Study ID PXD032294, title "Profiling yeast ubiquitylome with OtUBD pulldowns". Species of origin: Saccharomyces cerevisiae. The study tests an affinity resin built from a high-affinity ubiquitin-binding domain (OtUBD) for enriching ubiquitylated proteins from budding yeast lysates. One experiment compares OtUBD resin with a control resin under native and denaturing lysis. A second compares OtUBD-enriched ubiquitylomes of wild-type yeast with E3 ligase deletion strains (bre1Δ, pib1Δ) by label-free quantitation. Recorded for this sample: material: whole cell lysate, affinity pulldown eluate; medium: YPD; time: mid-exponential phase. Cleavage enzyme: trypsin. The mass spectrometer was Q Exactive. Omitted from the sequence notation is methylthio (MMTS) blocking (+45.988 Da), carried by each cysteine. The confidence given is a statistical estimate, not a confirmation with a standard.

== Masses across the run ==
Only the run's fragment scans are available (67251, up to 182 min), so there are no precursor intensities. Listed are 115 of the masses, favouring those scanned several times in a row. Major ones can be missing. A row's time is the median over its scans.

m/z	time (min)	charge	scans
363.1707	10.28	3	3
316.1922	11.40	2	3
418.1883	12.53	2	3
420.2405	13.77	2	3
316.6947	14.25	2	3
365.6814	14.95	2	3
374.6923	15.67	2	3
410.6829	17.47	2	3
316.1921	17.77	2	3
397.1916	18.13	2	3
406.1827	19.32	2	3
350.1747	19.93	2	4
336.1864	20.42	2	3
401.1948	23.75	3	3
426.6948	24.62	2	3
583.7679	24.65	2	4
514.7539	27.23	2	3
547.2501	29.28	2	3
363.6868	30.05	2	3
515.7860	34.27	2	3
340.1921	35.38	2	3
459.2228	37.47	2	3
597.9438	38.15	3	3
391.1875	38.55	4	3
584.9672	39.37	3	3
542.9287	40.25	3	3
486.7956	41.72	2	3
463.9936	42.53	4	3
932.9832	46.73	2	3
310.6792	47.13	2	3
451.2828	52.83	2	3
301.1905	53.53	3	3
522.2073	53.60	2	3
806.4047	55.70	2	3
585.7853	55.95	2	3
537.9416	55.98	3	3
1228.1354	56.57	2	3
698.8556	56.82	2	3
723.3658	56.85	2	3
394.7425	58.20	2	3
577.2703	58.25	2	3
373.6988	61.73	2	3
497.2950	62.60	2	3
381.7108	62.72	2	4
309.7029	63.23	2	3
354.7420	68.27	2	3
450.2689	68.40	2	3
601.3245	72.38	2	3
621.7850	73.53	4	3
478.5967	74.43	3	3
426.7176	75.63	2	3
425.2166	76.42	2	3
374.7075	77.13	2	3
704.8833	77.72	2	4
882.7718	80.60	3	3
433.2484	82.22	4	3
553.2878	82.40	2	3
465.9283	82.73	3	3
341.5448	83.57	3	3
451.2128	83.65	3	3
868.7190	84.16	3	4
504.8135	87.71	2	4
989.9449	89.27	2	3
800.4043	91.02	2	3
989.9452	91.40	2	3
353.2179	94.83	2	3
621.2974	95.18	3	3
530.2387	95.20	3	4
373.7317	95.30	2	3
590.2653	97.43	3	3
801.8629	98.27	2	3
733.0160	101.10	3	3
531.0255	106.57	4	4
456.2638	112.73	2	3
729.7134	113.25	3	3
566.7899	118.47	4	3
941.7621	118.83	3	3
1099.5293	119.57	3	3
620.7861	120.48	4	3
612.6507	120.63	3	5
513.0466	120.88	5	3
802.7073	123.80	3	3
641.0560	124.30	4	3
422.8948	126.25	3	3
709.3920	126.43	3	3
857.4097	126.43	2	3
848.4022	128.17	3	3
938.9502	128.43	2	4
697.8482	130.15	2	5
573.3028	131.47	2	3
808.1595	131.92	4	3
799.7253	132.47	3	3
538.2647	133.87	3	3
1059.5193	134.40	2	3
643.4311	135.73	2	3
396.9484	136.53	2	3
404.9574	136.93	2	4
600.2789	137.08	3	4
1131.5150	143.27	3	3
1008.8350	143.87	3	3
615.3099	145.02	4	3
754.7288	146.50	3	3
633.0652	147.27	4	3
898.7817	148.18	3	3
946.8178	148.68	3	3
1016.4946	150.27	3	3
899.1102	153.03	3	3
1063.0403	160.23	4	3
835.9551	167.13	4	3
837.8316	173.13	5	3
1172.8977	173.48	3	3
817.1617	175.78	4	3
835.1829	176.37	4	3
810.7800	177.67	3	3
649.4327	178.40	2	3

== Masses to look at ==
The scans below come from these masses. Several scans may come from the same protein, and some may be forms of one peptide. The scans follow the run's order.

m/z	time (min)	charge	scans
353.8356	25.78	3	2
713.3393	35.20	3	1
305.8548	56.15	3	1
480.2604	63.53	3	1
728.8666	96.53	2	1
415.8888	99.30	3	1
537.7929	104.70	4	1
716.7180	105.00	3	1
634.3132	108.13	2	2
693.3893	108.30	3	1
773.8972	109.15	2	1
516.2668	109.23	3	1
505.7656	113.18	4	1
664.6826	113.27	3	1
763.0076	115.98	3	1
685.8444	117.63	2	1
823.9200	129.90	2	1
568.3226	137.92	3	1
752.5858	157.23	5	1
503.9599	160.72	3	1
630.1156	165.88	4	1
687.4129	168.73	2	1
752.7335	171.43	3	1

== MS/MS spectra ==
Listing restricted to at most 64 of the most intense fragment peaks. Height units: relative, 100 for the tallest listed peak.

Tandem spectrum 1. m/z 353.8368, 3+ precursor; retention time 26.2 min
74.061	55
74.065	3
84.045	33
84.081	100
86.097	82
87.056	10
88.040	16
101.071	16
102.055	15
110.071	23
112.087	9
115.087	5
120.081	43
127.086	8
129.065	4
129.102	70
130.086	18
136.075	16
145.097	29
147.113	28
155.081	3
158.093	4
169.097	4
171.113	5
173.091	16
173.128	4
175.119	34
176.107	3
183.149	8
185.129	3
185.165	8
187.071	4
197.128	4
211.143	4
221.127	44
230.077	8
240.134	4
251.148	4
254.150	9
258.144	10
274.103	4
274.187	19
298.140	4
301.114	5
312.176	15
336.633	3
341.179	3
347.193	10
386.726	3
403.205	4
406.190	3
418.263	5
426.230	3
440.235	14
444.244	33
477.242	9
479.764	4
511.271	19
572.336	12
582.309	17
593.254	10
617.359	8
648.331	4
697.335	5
ID: TFNDAAQHR [99%]
From: Low-affinity phosphate transporter PHO90 (PHO90, P39535)
Matched peaks: 175.119 [y1] | 312.176 [y2] | 440.235 [y3] | 511.271 [y4] | 582.309 [y5] | 697.335 [y6] | 406.190 [y7(2+)] | 158.093 [y1-17] | 74.061 [a1] | 221.127 [a2] | 301.114 [internal-NDA] | 84.045 [imm(Q-17)] | 87.056 [imm(N)] | 88.040 [imm(D)] | 101.071 [imm(Q)] | 110.071 [imm(H)] | 112.087 [imm(R-17)] | 120.081 [imm(F)]

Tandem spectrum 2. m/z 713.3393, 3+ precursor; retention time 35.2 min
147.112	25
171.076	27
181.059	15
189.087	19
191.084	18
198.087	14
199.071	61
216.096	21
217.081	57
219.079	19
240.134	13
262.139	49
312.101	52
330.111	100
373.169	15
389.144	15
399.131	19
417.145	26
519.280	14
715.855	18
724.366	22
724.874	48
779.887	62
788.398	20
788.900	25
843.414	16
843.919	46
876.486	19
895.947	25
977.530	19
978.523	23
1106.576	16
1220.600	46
ID: ESMSQQNLNETTQKKEDK [99%]
From: GTP-binding protein YPT1 (YPT1, P01123)
Matched peaks: 147.112 [y1] | 262.139 [y2] | 519.280 [y4] | 876.486 [y7] | 977.530 [y8] | 1106.576 [y9] | 1220.600 [y10] | 724.366 [y12(2+)] | 788.398 [y13(2+)] | 895.947 [y15(2+)] | 217.081 [b2] | 373.169 [y3-18] | 715.855 [y12-17(2+)] | 779.887 [y13-17(2+)] | 843.414 [y14-18(2+)] | 843.919 [y14-17(2+)] | 199.071 [b2-18] | 330.111 [b3-18] | 417.145 [b4-18] | 189.087 [a2] | 191.084 [internal-SM-28] | 198.087 [internal-SQ-18] | 216.096 [internal-SQ] | 219.079 [internal-SM] | 788.900 [y13(2+)+i]

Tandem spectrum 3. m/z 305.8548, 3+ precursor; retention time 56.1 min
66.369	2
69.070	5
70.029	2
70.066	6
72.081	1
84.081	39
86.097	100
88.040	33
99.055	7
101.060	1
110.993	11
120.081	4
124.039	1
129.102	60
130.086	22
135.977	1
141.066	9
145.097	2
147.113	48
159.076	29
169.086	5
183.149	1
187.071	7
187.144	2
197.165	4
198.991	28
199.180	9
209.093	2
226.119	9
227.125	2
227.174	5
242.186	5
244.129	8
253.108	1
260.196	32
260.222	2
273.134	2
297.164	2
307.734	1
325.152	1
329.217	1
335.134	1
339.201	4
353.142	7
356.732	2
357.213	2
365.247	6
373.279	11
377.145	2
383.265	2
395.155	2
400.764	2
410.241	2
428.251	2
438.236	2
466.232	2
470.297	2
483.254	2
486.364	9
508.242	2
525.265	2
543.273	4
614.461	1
ID: DADKLIIK [99%]
From: Isoleucine--tRNA ligase, cytoplasmic (ILS1, P09436)
Matched peaks: 147.113 [y1] | 260.196 [y2] | 373.279 [y3] | 187.144 [y3(2+)] | 486.364 [y4] | 614.461 [y5] | 307.734 [y5(2+)] | 365.247 [y6(2+)] | 400.764 [y7(2+)] | 187.071 [b2] | 543.273 [b5] | 129.102 [y1-18] | 130.086 [y1-17] | 242.186 [y2-18] | 356.732 [y6-17(2+)] | 525.265 [b5-18] | 88.040 [a1] | 159.076 [a2] | 199.180 [internal-LI-28] | 227.174 [internal-LI] | 244.129 [internal-DK] | 357.213 [internal-DKL] | 428.251 [internal-ADKL] | 470.297 [internal-DKLI] | 84.081 [imm(K-17)] | 86.097 [imm(L/I)]

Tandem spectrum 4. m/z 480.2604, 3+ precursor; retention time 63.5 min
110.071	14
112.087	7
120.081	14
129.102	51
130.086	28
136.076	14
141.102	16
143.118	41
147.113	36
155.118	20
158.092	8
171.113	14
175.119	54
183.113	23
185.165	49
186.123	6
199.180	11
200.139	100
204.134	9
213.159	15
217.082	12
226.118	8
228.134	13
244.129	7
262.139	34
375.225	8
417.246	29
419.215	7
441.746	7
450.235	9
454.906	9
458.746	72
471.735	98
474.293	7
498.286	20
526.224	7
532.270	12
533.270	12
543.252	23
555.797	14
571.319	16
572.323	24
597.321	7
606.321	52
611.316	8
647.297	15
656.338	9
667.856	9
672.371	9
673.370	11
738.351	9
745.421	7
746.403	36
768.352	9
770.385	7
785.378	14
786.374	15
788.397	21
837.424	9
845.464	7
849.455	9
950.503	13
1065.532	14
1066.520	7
ID: NITDLHRDVIDK [99%]
From: Isoleucine--tRNA ligase, cytoplasmic (ILS1, P09436)
Matched peaks: 147.113 [y1] | 262.139 [y2] | 375.225 [y3] | 474.293 [y4] | 745.421 [y6] | 441.746 [y7(2+)] | 498.286 [y8(2+)] | 555.797 [y9(2+)] | 606.321 [y10(2+)] | 228.134 [b2] | 129.102 [y1-18] | 130.086 [y1-17] | 244.129 [y2-18] | 597.321 [y10-18(2+)] | 200.139 [a2] | 110.071 [imm(H)] | 112.087 [imm(R-17)]

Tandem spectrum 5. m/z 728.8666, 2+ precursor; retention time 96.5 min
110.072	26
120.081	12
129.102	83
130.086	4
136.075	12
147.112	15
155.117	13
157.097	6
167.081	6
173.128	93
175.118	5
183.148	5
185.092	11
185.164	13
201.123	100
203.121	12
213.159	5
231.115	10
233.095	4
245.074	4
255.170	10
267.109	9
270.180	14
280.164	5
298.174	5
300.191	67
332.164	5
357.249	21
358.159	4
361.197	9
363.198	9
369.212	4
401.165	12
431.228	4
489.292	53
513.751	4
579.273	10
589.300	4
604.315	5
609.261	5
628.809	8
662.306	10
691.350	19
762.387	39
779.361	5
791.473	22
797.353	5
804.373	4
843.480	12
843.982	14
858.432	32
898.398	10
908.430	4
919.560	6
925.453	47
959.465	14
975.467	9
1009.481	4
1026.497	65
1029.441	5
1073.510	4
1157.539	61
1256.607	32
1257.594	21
ID: SIVMTYASDWRK [99%]
From: Isoleucine--tRNA ligase, cytoplasmic (ILS1, P09436)
Matched peaks: 147.112 [y1] | 489.292 [y3] | 604.315 [y4] | 691.350 [y5] | 762.387 [y6] | 925.453 [y7] | 1026.497 [y8] | 513.751 [y8(2+)] | 1157.539 [y9] | 579.273 [y9(2+)] | 1256.607 [y10] | 628.809 [y10(2+)] | 201.123 [b2] | 300.191 [b3] | 431.228 [b4] | 129.102 [y1-18] | 130.086 [y1-17] | 908.430 [y7-17] | 1009.481 [y8-17] | 173.128 [a2] | 185.164 [internal-IV-28] | 203.121 [internal-VM-28] | 213.159 [internal-IV] | 231.115 [internal-VM] | 233.095 [internal-MT] | 332.164 [internal-VMT] | 136.075 [imm(Y)]

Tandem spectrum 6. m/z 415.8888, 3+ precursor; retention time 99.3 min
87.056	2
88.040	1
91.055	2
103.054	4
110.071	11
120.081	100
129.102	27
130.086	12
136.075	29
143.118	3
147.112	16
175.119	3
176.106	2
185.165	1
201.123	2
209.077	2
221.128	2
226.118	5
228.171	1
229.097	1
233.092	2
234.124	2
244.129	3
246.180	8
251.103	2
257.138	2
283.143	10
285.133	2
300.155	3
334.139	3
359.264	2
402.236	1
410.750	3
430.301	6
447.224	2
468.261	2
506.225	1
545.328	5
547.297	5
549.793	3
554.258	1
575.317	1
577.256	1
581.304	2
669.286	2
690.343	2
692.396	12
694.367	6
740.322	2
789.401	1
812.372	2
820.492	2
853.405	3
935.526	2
ID: FYDKFDALVK [99%]
From: Low-affinity phosphate transporter PHO90 (PHO90, P39535)
Matched peaks: 147.112 [y1] | 246.180 [y2] | 359.264 [y3] | 430.301 [y4] | 545.328 [y5] | 692.396 [y6] | 820.492 [y7] | 410.750 [y7(2+)] | 468.261 [y8(2+)] | 549.793 [y9(2+)] | 554.258 [b4] | 129.102 [y1-18] | 130.086 [y1-17] | 228.171 [y2-18] | 402.236 [y7-17(2+)] | 283.143 [a2] | 244.129 [internal-DK] | 300.155 [internal-DAL] | 334.139 [internal-FDA] | 447.224 [internal-FDAL] | 506.225 [internal-DKFD] | 88.040 [imm(D)] | 120.081 [imm(F)] | 136.075 [imm(Y)]

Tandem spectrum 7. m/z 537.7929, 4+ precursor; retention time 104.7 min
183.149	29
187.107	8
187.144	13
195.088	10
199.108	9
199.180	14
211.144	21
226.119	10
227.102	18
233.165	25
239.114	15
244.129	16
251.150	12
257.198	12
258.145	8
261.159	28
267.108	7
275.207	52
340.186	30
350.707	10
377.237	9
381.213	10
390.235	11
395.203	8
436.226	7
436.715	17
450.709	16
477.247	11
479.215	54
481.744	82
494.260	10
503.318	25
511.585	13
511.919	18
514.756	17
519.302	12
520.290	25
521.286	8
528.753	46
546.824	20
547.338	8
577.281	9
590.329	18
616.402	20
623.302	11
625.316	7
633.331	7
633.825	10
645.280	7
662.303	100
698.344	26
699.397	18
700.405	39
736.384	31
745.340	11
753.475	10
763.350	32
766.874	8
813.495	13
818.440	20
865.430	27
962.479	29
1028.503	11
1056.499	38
ID: RFGWDTHGVPIEHIIDKK [90%]
From: Isoleucine--tRNA ligase, cytoplasmic (ILS1, P09436)
Matched peaks: 275.207 [y2] | 390.235 [y3] | 503.318 [y4] | 616.402 [y5] | 377.237 [y6(2+)] | 546.824 [y9(2+)] | 662.303 [b5] | 763.350 [b6] | 450.709 [b7(2+)] | 479.215 [b8(2+)] | 1056.499 [b9] | 528.753 [b9(2+)] | 577.281 [b10(2+)] | 633.825 [b11(2+)] | 698.344 [b12(2+)] | 766.874 [b13(2+)] | 511.585 [b13(3+)] | 625.316 [b16(3+)] | 257.198 [y2-18] | 187.107 [y3-17(2+)] | 645.280 [b5-17] | 745.340 [b6-18] | 1028.503 [a9] | 195.088 [internal-HG] | 239.114 [internal-TH] | 244.129 [internal-DK] | 251.150 [internal-HI] | 267.108 [internal-EH] | 395.203 [internal-THGV] | 477.247 [internal-PIEH] | 590.329 [internal-PIEHI] | 511.919 [b13(3+)+i]
Looks chimeric with: LPEIEAFEK, charge 2, m/z 538.29; its peaks: 211.144 [b2] | 340.186 [b3] | 494.260 [y4] | 623.302 [y5] | 736.384 [y6] | 865.430 [y7] | 962.479 [y8]

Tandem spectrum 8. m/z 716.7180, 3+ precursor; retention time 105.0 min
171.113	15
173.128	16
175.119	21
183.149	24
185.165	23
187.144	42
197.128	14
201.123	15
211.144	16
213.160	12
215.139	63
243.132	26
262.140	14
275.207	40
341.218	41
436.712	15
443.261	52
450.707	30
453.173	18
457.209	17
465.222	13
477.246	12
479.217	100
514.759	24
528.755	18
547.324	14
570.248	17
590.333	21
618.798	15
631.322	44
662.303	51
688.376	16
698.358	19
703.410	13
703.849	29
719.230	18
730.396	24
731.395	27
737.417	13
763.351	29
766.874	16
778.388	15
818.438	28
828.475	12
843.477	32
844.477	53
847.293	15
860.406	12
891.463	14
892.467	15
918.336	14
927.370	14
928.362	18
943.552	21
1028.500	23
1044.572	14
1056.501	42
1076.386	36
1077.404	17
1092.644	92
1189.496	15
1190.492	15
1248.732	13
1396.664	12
Same neutral mass as scan 7, in a different charge state and at about the same time. Shared peaks include scan 7's b5, b6, b7(2+), b8(2+), b9, b9(2+), b13(2+) and y2.
ID: RFGWDTHGVPIEHIIDKK [90%]
From: Isoleucine--tRNA ligase, cytoplasmic (ILS1, P09436)
Matched peaks: 275.207 [y2] | 1092.644 [y9] | 1248.732 [y11] | 662.303 [b5] | 763.351 [b6] | 450.707 [b7(2+)] | 479.217 [b8(2+)] | 1056.501 [b9] | 528.755 [b9(2+)] | 766.874 [b13(2+)] | 1028.500 [a9] | 477.246 [internal-PIEH] | 590.333 [internal-PIEHI] | 703.410 [internal-PIEHII]

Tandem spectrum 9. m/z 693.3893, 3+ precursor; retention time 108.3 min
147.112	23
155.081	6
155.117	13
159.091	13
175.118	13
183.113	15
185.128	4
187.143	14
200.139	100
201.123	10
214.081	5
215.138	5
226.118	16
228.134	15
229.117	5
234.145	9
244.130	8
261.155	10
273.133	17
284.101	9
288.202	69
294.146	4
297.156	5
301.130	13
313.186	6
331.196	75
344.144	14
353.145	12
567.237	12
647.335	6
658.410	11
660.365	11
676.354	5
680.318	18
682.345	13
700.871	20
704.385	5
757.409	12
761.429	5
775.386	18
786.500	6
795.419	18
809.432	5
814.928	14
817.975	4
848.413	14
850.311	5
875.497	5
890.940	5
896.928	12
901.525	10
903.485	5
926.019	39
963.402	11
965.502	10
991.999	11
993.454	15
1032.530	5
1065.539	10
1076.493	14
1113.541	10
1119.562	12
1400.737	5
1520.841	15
Compared with scan 4, the neutral mass is about 639.39 Da heavier. Shared peaks include scan 4's b2 and y1. Shifted by that mass, divided by the ion's charge: scan 4's y2 to 901.525 (y8 here), y7(2+) to 761.429 (y13(2+) here), y8(2+) to 817.975 (y14(2+) here), y9(2+) to 875.497 (y15(2+) here), y10(2+) to 926.019 (y16(2+) here).
ID: NITDLHRDVIDKLTIPSK [99%]
From: Isoleucine--tRNA ligase, cytoplasmic (ILS1, P09436)
Matched peaks: 147.112 [y1] | 234.145 [y2] | 331.196 [y3] | 658.410 [y6] | 786.500 [y7] | 901.525 [y8] | 761.429 [y13(2+)] | 817.975 [y14(2+)] | 875.497 [y15(2+)] | 926.019 [y16(2+)] | 228.134 [b2] | 313.186 [y3-18] | 676.354 [b6-18] | 809.432 [b14-17(2+)] | 200.139 [a2]

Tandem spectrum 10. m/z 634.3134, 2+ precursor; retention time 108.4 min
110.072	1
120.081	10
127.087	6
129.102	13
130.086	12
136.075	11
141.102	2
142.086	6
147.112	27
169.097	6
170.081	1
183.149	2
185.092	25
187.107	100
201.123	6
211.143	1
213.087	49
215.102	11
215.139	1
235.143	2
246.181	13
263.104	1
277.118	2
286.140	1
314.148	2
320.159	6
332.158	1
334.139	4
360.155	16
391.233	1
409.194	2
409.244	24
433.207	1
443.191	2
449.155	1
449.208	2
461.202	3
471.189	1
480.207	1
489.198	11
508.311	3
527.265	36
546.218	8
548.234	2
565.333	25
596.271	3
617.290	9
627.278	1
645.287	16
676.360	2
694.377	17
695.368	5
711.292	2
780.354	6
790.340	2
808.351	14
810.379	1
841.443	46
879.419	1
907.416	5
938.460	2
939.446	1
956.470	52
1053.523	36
ID: DVPDFEGVYVK [99%]
From: Isoleucine--tRNA ligase, cytoplasmic (ILS1, P09436)
Matched peaks: 147.112 [y1] | 246.181 [y2] | 409.244 [y3] | 508.311 [y4] | 565.333 [y5] | 694.377 [y6] | 841.443 [y7] | 956.470 [y8] | 1053.523 [y9] | 527.265 [y9(2+)] | 215.102 [b2] | 129.102 [y1-18] | 130.086 [y1-17] | 391.233 [y3-18] | 676.360 [y6-18] | 938.460 [y8-18] | 939.446 [y8-17] | 187.107 [a2] | 185.092 [internal-PD-28] | 213.087 [internal-PD] | 263.104 [internal-DF] | 277.118 [internal-FE] | 286.140 [internal-EGV] | 320.159 [internal-GVY] | 334.139 [internal-FEG] | 360.155 [internal-PDF] | 433.207 [internal-FEGV] | 489.198 [internal-PDFE] | 546.218 [internal-PDFEG] | 645.287 [internal-PDFEGV] | 120.081 [imm(F)] | 136.075 [imm(Y)]

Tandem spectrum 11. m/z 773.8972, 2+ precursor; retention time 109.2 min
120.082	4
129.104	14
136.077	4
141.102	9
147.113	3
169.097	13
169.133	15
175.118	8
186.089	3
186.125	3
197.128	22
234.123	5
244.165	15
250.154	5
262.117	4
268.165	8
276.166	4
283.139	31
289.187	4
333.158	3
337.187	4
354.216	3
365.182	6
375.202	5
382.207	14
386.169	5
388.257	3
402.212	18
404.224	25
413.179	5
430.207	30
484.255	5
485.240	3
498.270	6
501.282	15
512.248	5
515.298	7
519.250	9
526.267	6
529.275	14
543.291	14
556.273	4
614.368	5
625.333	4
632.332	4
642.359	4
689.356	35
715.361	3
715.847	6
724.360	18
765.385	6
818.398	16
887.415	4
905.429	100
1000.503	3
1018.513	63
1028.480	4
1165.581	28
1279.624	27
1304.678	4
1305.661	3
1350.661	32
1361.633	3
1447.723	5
ID: VPANFISEGLDQTR [99%]
From: Isoleucine--tRNA ligase, cytoplasmic (ILS1, P09436)
Matched peaks: 175.118 [y1] | 276.166 [y2] | 404.224 [y3] | 519.250 [y4] | 632.332 [y5] | 689.356 [y6] | 818.398 [y7] | 905.429 [y8] | 1018.513 [y9] | 1165.581 [y10] | 1279.624 [y11] | 1350.661 [y12] | 1447.723 [y13] | 724.360 [y13(2+)] | 197.128 [b2] | 268.165 [b3] | 382.207 [b4] | 529.275 [b5] | 642.359 [b6] | 887.415 [y8-18] | 1000.503 [y9-18] | 715.361 [y13-18(2+)] | 715.847 [y13-17(2+)] | 250.154 [b3-18] | 365.182 [b4-17] | 512.248 [b5-17] | 625.333 [b6-17] | 169.133 [a2] | 501.282 [a5] | 614.368 [a6] | 765.385 [parent-17(2+)] | 141.102 [internal-PA-28] | 169.097 [internal-PA] | 234.123 [internal-NF-28] | 262.117 [internal-NF] | 283.139 [internal-PAN] | 375.202 [internal-NFI] | 430.207 [internal-PANF] | 543.291 [internal-PANFI] | 120.082 [imm(F)]

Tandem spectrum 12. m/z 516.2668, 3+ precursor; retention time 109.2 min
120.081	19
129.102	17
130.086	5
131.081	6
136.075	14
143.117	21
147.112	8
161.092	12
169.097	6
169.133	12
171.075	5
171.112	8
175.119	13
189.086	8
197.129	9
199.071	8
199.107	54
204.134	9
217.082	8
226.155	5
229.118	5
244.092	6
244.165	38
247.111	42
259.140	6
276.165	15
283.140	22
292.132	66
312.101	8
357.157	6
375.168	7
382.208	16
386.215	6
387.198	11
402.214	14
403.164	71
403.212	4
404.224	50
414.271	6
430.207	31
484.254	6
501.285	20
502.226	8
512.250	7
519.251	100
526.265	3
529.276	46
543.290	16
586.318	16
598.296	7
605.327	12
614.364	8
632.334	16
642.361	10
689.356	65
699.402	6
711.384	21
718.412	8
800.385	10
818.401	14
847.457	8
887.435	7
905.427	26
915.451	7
Same neutral mass as scan 11, in a different charge state and at about the same time. Shared peaks include scan 11's y1, y2, y3, y4, y5, y6, y7 and y8.
ID: VPANFISEGLDQTR [99%]
From: Isoleucine--tRNA ligase, cytoplasmic (ILS1, P09436)
Matched peaks: 175.119 [y1] | 276.165 [y2] | 404.224 [y3] | 519.251 [y4] | 632.334 [y5] | 689.356 [y6] | 818.401 [y7] | 905.427 [y8] | 197.129 [b2] | 382.208 [b4] | 529.276 [b5] | 642.361 [b6] | 915.451 [b9] | 259.140 [y2-17] | 386.215 [y3-18] | 387.198 [y3-17] | 502.226 [y4-17] | 800.385 [y7-18] | 512.250 [b5-17] | 711.384 [b7-18] | 169.133 [a2] | 501.285 [a5] | 614.364 [a6] | 143.117 [internal-GL-28] | 169.097 [internal-PA] | 171.112 [internal-GL] | 189.086 [internal-SE-28] | 199.071 [internal-SE-18] | 217.082 [internal-SE] | 229.118 [internal-LD] | 244.092 [internal-DQ] | 283.140 [internal-PAN] | 430.207 [internal-PANF] | 543.290 [internal-PANFI] | 120.081 [imm(F)]

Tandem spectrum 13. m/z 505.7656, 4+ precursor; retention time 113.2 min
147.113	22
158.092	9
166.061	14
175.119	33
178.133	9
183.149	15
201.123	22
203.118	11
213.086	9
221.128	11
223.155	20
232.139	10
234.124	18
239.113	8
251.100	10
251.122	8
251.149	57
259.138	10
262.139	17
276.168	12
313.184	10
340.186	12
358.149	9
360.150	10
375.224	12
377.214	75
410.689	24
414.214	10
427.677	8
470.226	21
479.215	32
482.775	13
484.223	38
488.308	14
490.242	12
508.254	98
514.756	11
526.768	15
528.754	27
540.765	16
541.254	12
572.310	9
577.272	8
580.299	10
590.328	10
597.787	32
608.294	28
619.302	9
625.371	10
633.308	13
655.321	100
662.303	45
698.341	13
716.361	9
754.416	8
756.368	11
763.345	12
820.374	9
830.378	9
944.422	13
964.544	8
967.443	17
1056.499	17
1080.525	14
Relative to scan 8, the neutral mass is about 128.10 Da lighter. Recurring here: scan 8's b5, b6, b8(2+), b9 and b9(2+). Moved by the same mass: scan 8's y2 to 147.113 (y1 here), y9 to 964.544 (y8 here).
ID: RFGWDTHGVPIEHIIDK [98%]
From: Isoleucine--tRNA ligase, cytoplasmic (ILS1, P09436)
Matched peaks: 147.113 [y1] | 262.139 [y2] | 375.224 [y3] | 488.308 [y4] | 625.371 [y5] | 313.184 [y5(2+)] | 754.416 [y6] | 964.544 [y8] | 482.775 [y8(2+)] | 662.303 [b5] | 763.345 [b6] | 479.215 [b8(2+)] | 1056.499 [b9] | 528.754 [b9(2+)] | 698.341 [b12(2+)] | 340.186 [internal-PIE] | 590.328 [internal-PIEHI]
Looks chimeric with: LHYGHPDFINATFMTTR, charge 4, m/z 506.00; its peaks: 175.119 [y1] | 251.149 [b2] | 276.168 [y2] | 377.214 [y3] | 414.214 [b3] | 508.254 [y4] | 608.294 [b5] | 655.321 [y5] | 756.368 [y6] | 820.374 [b7] | 967.443 [b8] | 1080.525 [b9]

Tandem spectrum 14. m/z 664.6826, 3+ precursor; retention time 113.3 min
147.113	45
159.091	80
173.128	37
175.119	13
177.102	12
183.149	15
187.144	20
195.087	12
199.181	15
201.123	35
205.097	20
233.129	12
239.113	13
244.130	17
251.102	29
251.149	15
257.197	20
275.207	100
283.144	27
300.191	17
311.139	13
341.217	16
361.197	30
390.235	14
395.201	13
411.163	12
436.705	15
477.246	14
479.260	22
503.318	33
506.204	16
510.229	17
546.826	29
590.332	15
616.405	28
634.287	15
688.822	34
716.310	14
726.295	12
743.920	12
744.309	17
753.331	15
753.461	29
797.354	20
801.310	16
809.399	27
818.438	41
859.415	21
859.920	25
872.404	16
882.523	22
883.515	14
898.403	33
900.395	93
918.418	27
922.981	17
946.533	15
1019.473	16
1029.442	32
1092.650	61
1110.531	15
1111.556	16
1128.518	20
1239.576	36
Compared with scan 8, the neutral mass is about 156.11 Da lighter. Shared peaks include scan 8's y2 and y9. Shifted by that mass, divided by the ion's charge: that scan's b5 to 506.204 (b4 here), b9 to 900.395 (b8 here), b13(2+) to 688.822 (b12(2+) here).
ID: FGWDTHGVPIEHIIDKK [99%]
From: Isoleucine--tRNA ligase, cytoplasmic (ILS1, P09436)
Matched peaks: 147.113 [y1] | 275.207 [y2] | 390.235 [y3] | 503.318 [y4] | 616.405 [y5] | 753.461 [y6] | 1092.650 [y9] | 546.826 [y9(2+)] | 743.920 [y13(2+)] | 922.981 [y16(2+)] | 205.097 [b2] | 506.204 [b4] | 744.309 [b6] | 900.395 [b8] | 1110.531 [b10] | 1239.576 [b11] | 688.822 [b12(2+)] | 859.415 [b15(2+)] | 257.197 [y2-18] | 300.191 [y5-17(2+)] | 726.295 [b6-18] | 177.102 [a2] | 716.310 [a6] | 872.404 [a8] | 195.087 [internal-HG] | 239.113 [internal-TH] | 244.130 [internal-DK] | 251.149 [internal-HI] | 395.201 [internal-THGV] | 411.163 [internal-DTHG] | 477.246 [internal-PIEH] | 479.260 [internal-HIID] | 590.332 [internal-PIEHI] | 159.091 [imm(W)] | 859.920 [b15(2+)+i]

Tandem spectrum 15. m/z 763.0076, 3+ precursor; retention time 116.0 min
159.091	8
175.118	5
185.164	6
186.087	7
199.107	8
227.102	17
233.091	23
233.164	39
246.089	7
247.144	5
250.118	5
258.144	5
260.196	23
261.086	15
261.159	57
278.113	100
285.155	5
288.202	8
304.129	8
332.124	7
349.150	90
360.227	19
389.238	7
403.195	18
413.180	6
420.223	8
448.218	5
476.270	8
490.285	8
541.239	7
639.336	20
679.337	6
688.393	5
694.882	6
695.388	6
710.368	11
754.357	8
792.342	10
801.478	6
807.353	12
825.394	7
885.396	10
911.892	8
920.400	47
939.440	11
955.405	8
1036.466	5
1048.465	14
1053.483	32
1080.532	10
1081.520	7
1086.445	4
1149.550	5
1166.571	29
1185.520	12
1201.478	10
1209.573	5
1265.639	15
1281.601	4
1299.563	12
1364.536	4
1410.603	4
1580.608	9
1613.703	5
ID: YNAVPEWQNHYMDYSELK [99%]
From: Low-affinity phosphate transporter PHO90 (PHO90, P39535)
Matched peaks: 260.196 [y2] | 389.238 [y3] | 476.270 [y4] | 639.336 [y5] | 754.357 [y6] | 885.396 [y7] | 1048.465 [y8] | 1185.520 [y9] | 1299.563 [y10] | 1613.703 [y12] | 807.353 [y12(2+)] | 920.400 [y14(2+)] | 278.113 [b2] | 349.150 [b3] | 448.218 [b4] | 1410.603 [y11-17] | 911.892 [y14-17(2+)] | 261.086 [b2-17] | 332.124 [b3-17] | 250.118 [a2] | 420.223 [a4] | 186.087 [internal-NA] | 199.107 [internal-PE-28] | 227.102 [internal-PE] | 285.155 [internal-NAV] | 413.180 [internal-PEW] | 541.239 [internal-PEWQ] | 792.342 [internal-PEWQNH] | 159.091 [imm(W)]

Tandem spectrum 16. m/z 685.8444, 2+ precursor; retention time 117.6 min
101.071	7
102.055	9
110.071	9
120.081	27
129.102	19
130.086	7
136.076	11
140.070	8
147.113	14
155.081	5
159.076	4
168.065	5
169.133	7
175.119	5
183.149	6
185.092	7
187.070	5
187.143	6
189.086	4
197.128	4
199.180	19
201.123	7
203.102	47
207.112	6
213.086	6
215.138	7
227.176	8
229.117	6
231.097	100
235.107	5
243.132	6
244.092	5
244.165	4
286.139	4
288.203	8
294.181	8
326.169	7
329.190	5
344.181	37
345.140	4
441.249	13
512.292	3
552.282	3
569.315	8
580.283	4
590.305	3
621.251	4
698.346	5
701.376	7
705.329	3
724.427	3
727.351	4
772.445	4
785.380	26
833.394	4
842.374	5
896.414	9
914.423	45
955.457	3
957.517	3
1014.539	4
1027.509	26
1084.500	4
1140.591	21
ID: TELIESEQFFK [99%]
From: Low-affinity phosphate transporter PHO90 (PHO90, P39535)
Matched peaks: 147.113 [y1] | 294.181 [y2] | 441.249 [y3] | 698.346 [y5] | 785.380 [y6] | 914.423 [y7] | 1027.509 [y8] | 1140.591 [y9] | 231.097 [b2] | 344.181 [b3] | 129.102 [y1-18] | 130.086 [y1-17] | 552.282 [y4-17] | 896.414 [y7-18] | 213.086 [b2-18] | 326.169 [b3-18] | 203.102 [a2] | 199.180 [internal-LI-28] | 215.138 [internal-EL-28] | 227.176 [internal-LI] | 243.132 [internal-EL] | 345.140 [internal-SEQ] | 101.071 [imm(Q)] | 102.055 [imm(E)] | 120.081 [imm(F)]

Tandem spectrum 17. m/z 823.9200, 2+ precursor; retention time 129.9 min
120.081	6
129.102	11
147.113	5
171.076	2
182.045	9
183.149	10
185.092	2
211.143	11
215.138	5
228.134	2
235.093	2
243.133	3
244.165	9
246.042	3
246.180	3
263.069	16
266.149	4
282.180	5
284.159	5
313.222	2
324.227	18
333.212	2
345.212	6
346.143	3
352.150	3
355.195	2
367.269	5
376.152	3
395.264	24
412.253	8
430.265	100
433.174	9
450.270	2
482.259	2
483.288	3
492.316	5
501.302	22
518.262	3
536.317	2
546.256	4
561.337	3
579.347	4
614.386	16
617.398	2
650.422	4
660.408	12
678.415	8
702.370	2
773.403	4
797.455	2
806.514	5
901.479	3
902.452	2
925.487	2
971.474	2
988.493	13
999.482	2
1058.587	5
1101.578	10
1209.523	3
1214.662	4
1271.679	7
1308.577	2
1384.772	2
ID: DM[+15.9949]LGLLSQADELTPK [99%]
From: Low-affinity phosphate transporter PHO90 (PHO90, P39535)
Matched peaks: 147.113 [y1] | 244.165 [y2] | 345.212 [y3] | 702.370 [y6] | 773.403 [y7] | 988.493 [y9] | 1101.578 [y10] | 1214.662 [y11] | 1271.679 [y12] | 1384.772 [y13] | 263.069 [b2] | 376.152 [b3] | 433.174 [b4] | 546.256 [b5] | 129.102 [y1-18] | 971.474 [y9-17] | 482.259 [b5-64] | 518.262 [a5]

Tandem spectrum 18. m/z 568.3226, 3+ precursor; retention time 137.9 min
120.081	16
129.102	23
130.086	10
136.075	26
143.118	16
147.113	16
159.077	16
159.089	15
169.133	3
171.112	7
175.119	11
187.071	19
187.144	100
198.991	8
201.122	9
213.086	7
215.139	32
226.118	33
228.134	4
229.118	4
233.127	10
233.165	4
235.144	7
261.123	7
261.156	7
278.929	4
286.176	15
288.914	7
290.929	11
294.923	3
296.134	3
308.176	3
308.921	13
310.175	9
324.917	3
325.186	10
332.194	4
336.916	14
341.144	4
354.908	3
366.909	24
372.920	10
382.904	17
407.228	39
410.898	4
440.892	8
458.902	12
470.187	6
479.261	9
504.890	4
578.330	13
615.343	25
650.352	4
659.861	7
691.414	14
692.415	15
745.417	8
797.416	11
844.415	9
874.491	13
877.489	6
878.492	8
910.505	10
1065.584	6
ID: TLAVLGTHLFGSVPYK [99%]
From: Isoleucine--tRNA ligase, cytoplasmic (ILS1, P09436)
Matched peaks: 147.113 [y1] | 310.175 [y2] | 407.228 [y3] | 650.352 [y6] | 797.416 [y7] | 910.505 [y8] | 659.861 [y12(2+)] | 215.139 [b2] | 286.176 [b3] | 129.102 [y1-18] | 130.086 [y1-17] | 187.144 [a2] | 296.134 [internal-GTH] | 120.081 [imm(F)] | 136.075 [imm(Y)]

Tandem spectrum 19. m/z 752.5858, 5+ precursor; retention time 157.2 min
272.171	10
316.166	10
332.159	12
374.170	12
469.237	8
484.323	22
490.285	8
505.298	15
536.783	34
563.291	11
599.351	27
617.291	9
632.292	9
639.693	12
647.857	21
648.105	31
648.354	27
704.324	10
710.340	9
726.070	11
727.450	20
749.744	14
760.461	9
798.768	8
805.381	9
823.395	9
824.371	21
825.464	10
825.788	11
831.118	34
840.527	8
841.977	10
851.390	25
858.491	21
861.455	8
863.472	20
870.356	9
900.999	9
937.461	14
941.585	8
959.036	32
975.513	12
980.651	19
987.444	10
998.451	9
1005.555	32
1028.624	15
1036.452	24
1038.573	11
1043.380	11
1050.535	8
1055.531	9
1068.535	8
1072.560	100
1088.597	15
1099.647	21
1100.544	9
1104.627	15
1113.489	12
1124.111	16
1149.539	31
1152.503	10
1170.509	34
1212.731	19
ID: DKPEFSFFDGPPFATGTPHYGHILASTIKDIVPR with an M+1 precursor [99%]
From: Isoleucine--tRNA ligase, cytoplasmic (ILS1, P09436)
Matched peaks: 272.171 [y2] | 484.323 [y4] | 599.351 [y5] | 727.450 [y6] | 840.527 [y7] | 941.585 [y8] | 1099.647 [y10] | 1212.731 [y11] | 841.977 [y15(2+)] | 959.036 [y17(2+)] | 639.693 [y17(3+)] | 1088.597 [y20(2+)] | 726.070 [y20(3+)] | 1124.111 [y21(2+)] | 749.744 [y21(3+)] | 798.768 [y22(3+)] | 831.118 [y23(3+)] | 863.472 [y24(3+)] | 617.291 [b5] | 704.324 [b6] | 851.390 [b7] | 998.451 [b8] | 1113.489 [b9] | 1170.509 [b10] | 1152.503 [b10-18] | 823.395 [a7] | 316.166 [internal-PFA] | 374.170 [internal-PEF]

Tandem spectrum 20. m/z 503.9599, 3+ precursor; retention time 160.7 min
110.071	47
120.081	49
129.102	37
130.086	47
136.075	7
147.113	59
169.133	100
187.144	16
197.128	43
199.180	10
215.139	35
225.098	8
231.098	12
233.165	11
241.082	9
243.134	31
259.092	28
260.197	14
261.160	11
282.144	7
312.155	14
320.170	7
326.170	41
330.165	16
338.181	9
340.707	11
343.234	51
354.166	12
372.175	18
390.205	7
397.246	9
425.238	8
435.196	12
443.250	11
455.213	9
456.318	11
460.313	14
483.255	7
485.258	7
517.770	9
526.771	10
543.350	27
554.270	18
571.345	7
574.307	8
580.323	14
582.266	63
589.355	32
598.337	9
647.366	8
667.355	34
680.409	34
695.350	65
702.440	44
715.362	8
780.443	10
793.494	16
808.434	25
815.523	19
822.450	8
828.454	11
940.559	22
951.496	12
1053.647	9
ID: DRYFILLESLIK [99%]
From: Isoleucine--tRNA ligase, cytoplasmic (ILS1, P09436)
Matched peaks: 147.113 [y1] | 260.197 [y2] | 187.144 [y3(2+)] | 460.313 [y4] | 589.355 [y5] | 702.440 [y6] | 815.523 [y7] | 435.196 [b3] | 582.266 [b4] | 695.350 [b5] | 808.434 [b6] | 129.102 [y1-18] | 130.086 [y1-17] | 571.345 [y5-18] | 554.270 [a4] | 667.355 [a5] | 780.443 [a6] | 312.155 [internal-LES-18] | 330.165 [internal-LES] | 443.250 [internal-LLES] | 580.323 [internal-RYFI] | 120.081 [imm(F)] | 136.075 [imm(Y)]

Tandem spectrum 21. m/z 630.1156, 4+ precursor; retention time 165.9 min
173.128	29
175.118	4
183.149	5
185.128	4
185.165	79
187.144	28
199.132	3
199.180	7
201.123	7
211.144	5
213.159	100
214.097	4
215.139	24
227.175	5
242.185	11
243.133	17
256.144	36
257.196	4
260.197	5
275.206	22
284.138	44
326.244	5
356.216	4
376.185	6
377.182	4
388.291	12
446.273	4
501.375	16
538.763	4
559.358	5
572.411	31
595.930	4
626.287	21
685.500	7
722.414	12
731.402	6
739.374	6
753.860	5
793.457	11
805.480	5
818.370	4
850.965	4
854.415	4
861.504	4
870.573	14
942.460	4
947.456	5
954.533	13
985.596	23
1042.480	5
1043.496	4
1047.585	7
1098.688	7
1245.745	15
ID: VLLPWWNSFKFLDGQIALLKK with an M+1 precursor [99%]
From: Isoleucine--tRNA ligase, cytoplasmic (ILS1, P09436)
Matched peaks: 275.206 [y2] | 388.291 [y3] | 501.375 [y4] | 572.411 [y5] | 685.500 [y6] | 870.573 [y8] | 985.596 [y9] | 1098.688 [y10] | 1245.745 [y11] | 861.504 [y15(2+)] | 954.533 [y16(2+)] | 1047.585 [y17(2+)] | 213.159 [b2] | 326.244 [b3] | 257.196 [y2-18] | 185.165 [a2] | 183.149 [internal-LP-28] | 185.128 [internal-IA] | 199.180 [internal-LL-28] | 211.144 [internal-LP] | 227.175 [internal-LL] | 242.185 [internal-LK] | 256.144 [internal-PW-28] | 284.138 [internal-PW] | 376.185 [internal-FLD]

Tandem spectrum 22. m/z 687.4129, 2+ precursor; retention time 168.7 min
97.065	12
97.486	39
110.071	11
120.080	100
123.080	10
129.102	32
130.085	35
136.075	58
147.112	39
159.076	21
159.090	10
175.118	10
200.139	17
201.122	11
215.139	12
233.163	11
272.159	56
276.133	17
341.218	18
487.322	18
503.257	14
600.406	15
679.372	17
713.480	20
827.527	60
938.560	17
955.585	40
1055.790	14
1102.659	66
ID: TGIFQNLINLLK [99%]
From: Inner kinetochore subunit CTF19 (CTF19, Q02732)
Matched peaks: 147.112 [y1] | 487.322 [y4] | 600.406 [y5] | 827.527 [y7] | 955.585 [y8] | 1102.659 [y9] | 159.076 [b2] | 272.159 [b3] | 129.102 [y1-18] | 130.085 [y1-17] | 938.560 [y8-17] | 276.133 [internal-FQ] | 341.218 [internal-NLI] | 503.257 [internal-IFQN] | 120.080 [imm(F)]

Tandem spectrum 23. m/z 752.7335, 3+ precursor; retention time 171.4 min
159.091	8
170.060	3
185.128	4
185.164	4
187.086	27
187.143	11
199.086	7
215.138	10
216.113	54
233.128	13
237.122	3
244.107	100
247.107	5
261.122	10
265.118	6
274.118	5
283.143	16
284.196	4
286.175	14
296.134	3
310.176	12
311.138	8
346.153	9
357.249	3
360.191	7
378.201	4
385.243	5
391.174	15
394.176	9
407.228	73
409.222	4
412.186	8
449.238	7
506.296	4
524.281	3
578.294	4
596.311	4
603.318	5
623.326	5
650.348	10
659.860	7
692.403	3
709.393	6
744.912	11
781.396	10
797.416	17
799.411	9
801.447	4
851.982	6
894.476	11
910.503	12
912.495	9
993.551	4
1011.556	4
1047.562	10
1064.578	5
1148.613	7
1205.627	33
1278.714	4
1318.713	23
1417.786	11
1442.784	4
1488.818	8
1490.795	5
Relative to scan 18, this peptide measures about 553.23 Da heavier. Recurring here: that scan's y2, y3, y6, y7, y8 and y12(2+).
ID: GWFYTLAVLGTHLFGSVPYK [98%]
From: Isoleucine--tRNA ligase, cytoplasmic (ILS1, P09436)
Matched peaks: 310.176 [y2] | 407.228 [y3] | 506.296 [y4] | 650.348 [y6] | 797.416 [y7] | 910.503 [y8] | 1047.562 [y9] | 524.281 [y9(2+)] | 1148.613 [y10] | 1205.627 [y11] | 603.318 [y11(2+)] | 1318.713 [y12] | 659.860 [y12(2+)] | 1417.786 [y13] | 709.393 [y13(2+)] | 1488.818 [y14] | 744.912 [y14(2+)] | 801.447 [y15(2+)] | 851.982 [y16(2+)] | 244.107 [b2] | 391.174 [b3] | 216.113 [a2] | 185.128 [internal-LA] | 187.143 [internal-TL-28] | 215.138 [internal-TL] | 233.128 [internal-PY-28] | 237.122 [internal-YT-28] | 247.107 [internal-YT-18] | 261.122 [internal-PY] | 265.118 [internal-YT] | 283.143 [internal-FY-28] | 284.196 [internal-LAV] | 286.175 [internal-TLA] | 296.134 [internal-GTH] | 311.138 [internal-FY] | 360.191 [internal-VPY] | 378.201 [internal-YTL] | 385.243 [internal-TLAV] | 394.176 [internal-FYT-18] | 412.186 [internal-FYT] | 449.238 [internal-YTLA] | 159.091 [imm(W)]

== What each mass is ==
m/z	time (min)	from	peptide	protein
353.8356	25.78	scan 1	TFNDAAQHR	PHO90
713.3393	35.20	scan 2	ESMSQQNLNETTQKKEDK	YPT1
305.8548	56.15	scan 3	DADKLIIK	ILS1
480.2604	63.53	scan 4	NITDLHRDVIDK	ILS1
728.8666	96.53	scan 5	SIVMTYASDWRK	ILS1
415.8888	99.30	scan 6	FYDKFDALVK	PHO90
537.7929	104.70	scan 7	RFGWDTHGVPIEHIIDKK	ILS1
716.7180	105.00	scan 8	RFGWDTHGVPIEHIIDKK	ILS1
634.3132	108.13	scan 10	DVPDFEGVYVK	ILS1
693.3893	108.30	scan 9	NITDLHRDVIDKLTIPSK	ILS1
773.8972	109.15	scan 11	VPANFISEGLDQTR	ILS1
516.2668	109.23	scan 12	VPANFISEGLDQTR	ILS1
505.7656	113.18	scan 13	RFGWDTHGVPIEHIIDK	ILS1
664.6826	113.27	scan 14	FGWDTHGVPIEHIIDKK	ILS1
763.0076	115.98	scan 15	YNAVPEWQNHYMDYSELK	PHO90
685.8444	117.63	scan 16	TELIESEQFFK	PHO90
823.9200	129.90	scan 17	DM[+15.9949]LGLLSQADELTPK	PHO90
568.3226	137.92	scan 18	TLAVLGTHLFGSVPYK	ILS1
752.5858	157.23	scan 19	DKPEFSFFDGPPFATGTPHYGHILASTIKDIVPR with an M+1 precursor	ILS1
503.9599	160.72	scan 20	DRYFILLESLIK	ILS1
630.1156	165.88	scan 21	VLLPWWNSFKFLDGQIALLKK with an M+1 precursor	ILS1
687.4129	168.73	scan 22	TGIFQNLINLLK	CTF19
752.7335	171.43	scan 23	GWFYTLAVLGTHLFGSVPYK	ILS1

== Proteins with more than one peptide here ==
- Scans 1, 6, 15, 16 and 17: 5 peptides of Low-affinity phosphate transporter PHO90 (PHO90, P39535). These scans cover residues 9-26, 161-170, 284-294, 353-367 and 432-440 of its 881 residues.
- Scans 3, 4, 5, 7, 8, 9, 10, 11, 12, 13, 14, 18, 19, 20, 21 and 23: 14 peptides of Isoleucine--tRNA ligase, cytoplasmic (ILS1, P09436). These scans cover residues 36-69, 81-98, 121-132, 252-263, 362-380, 496-513, 554-587 and 654-674 of its 1072 residues.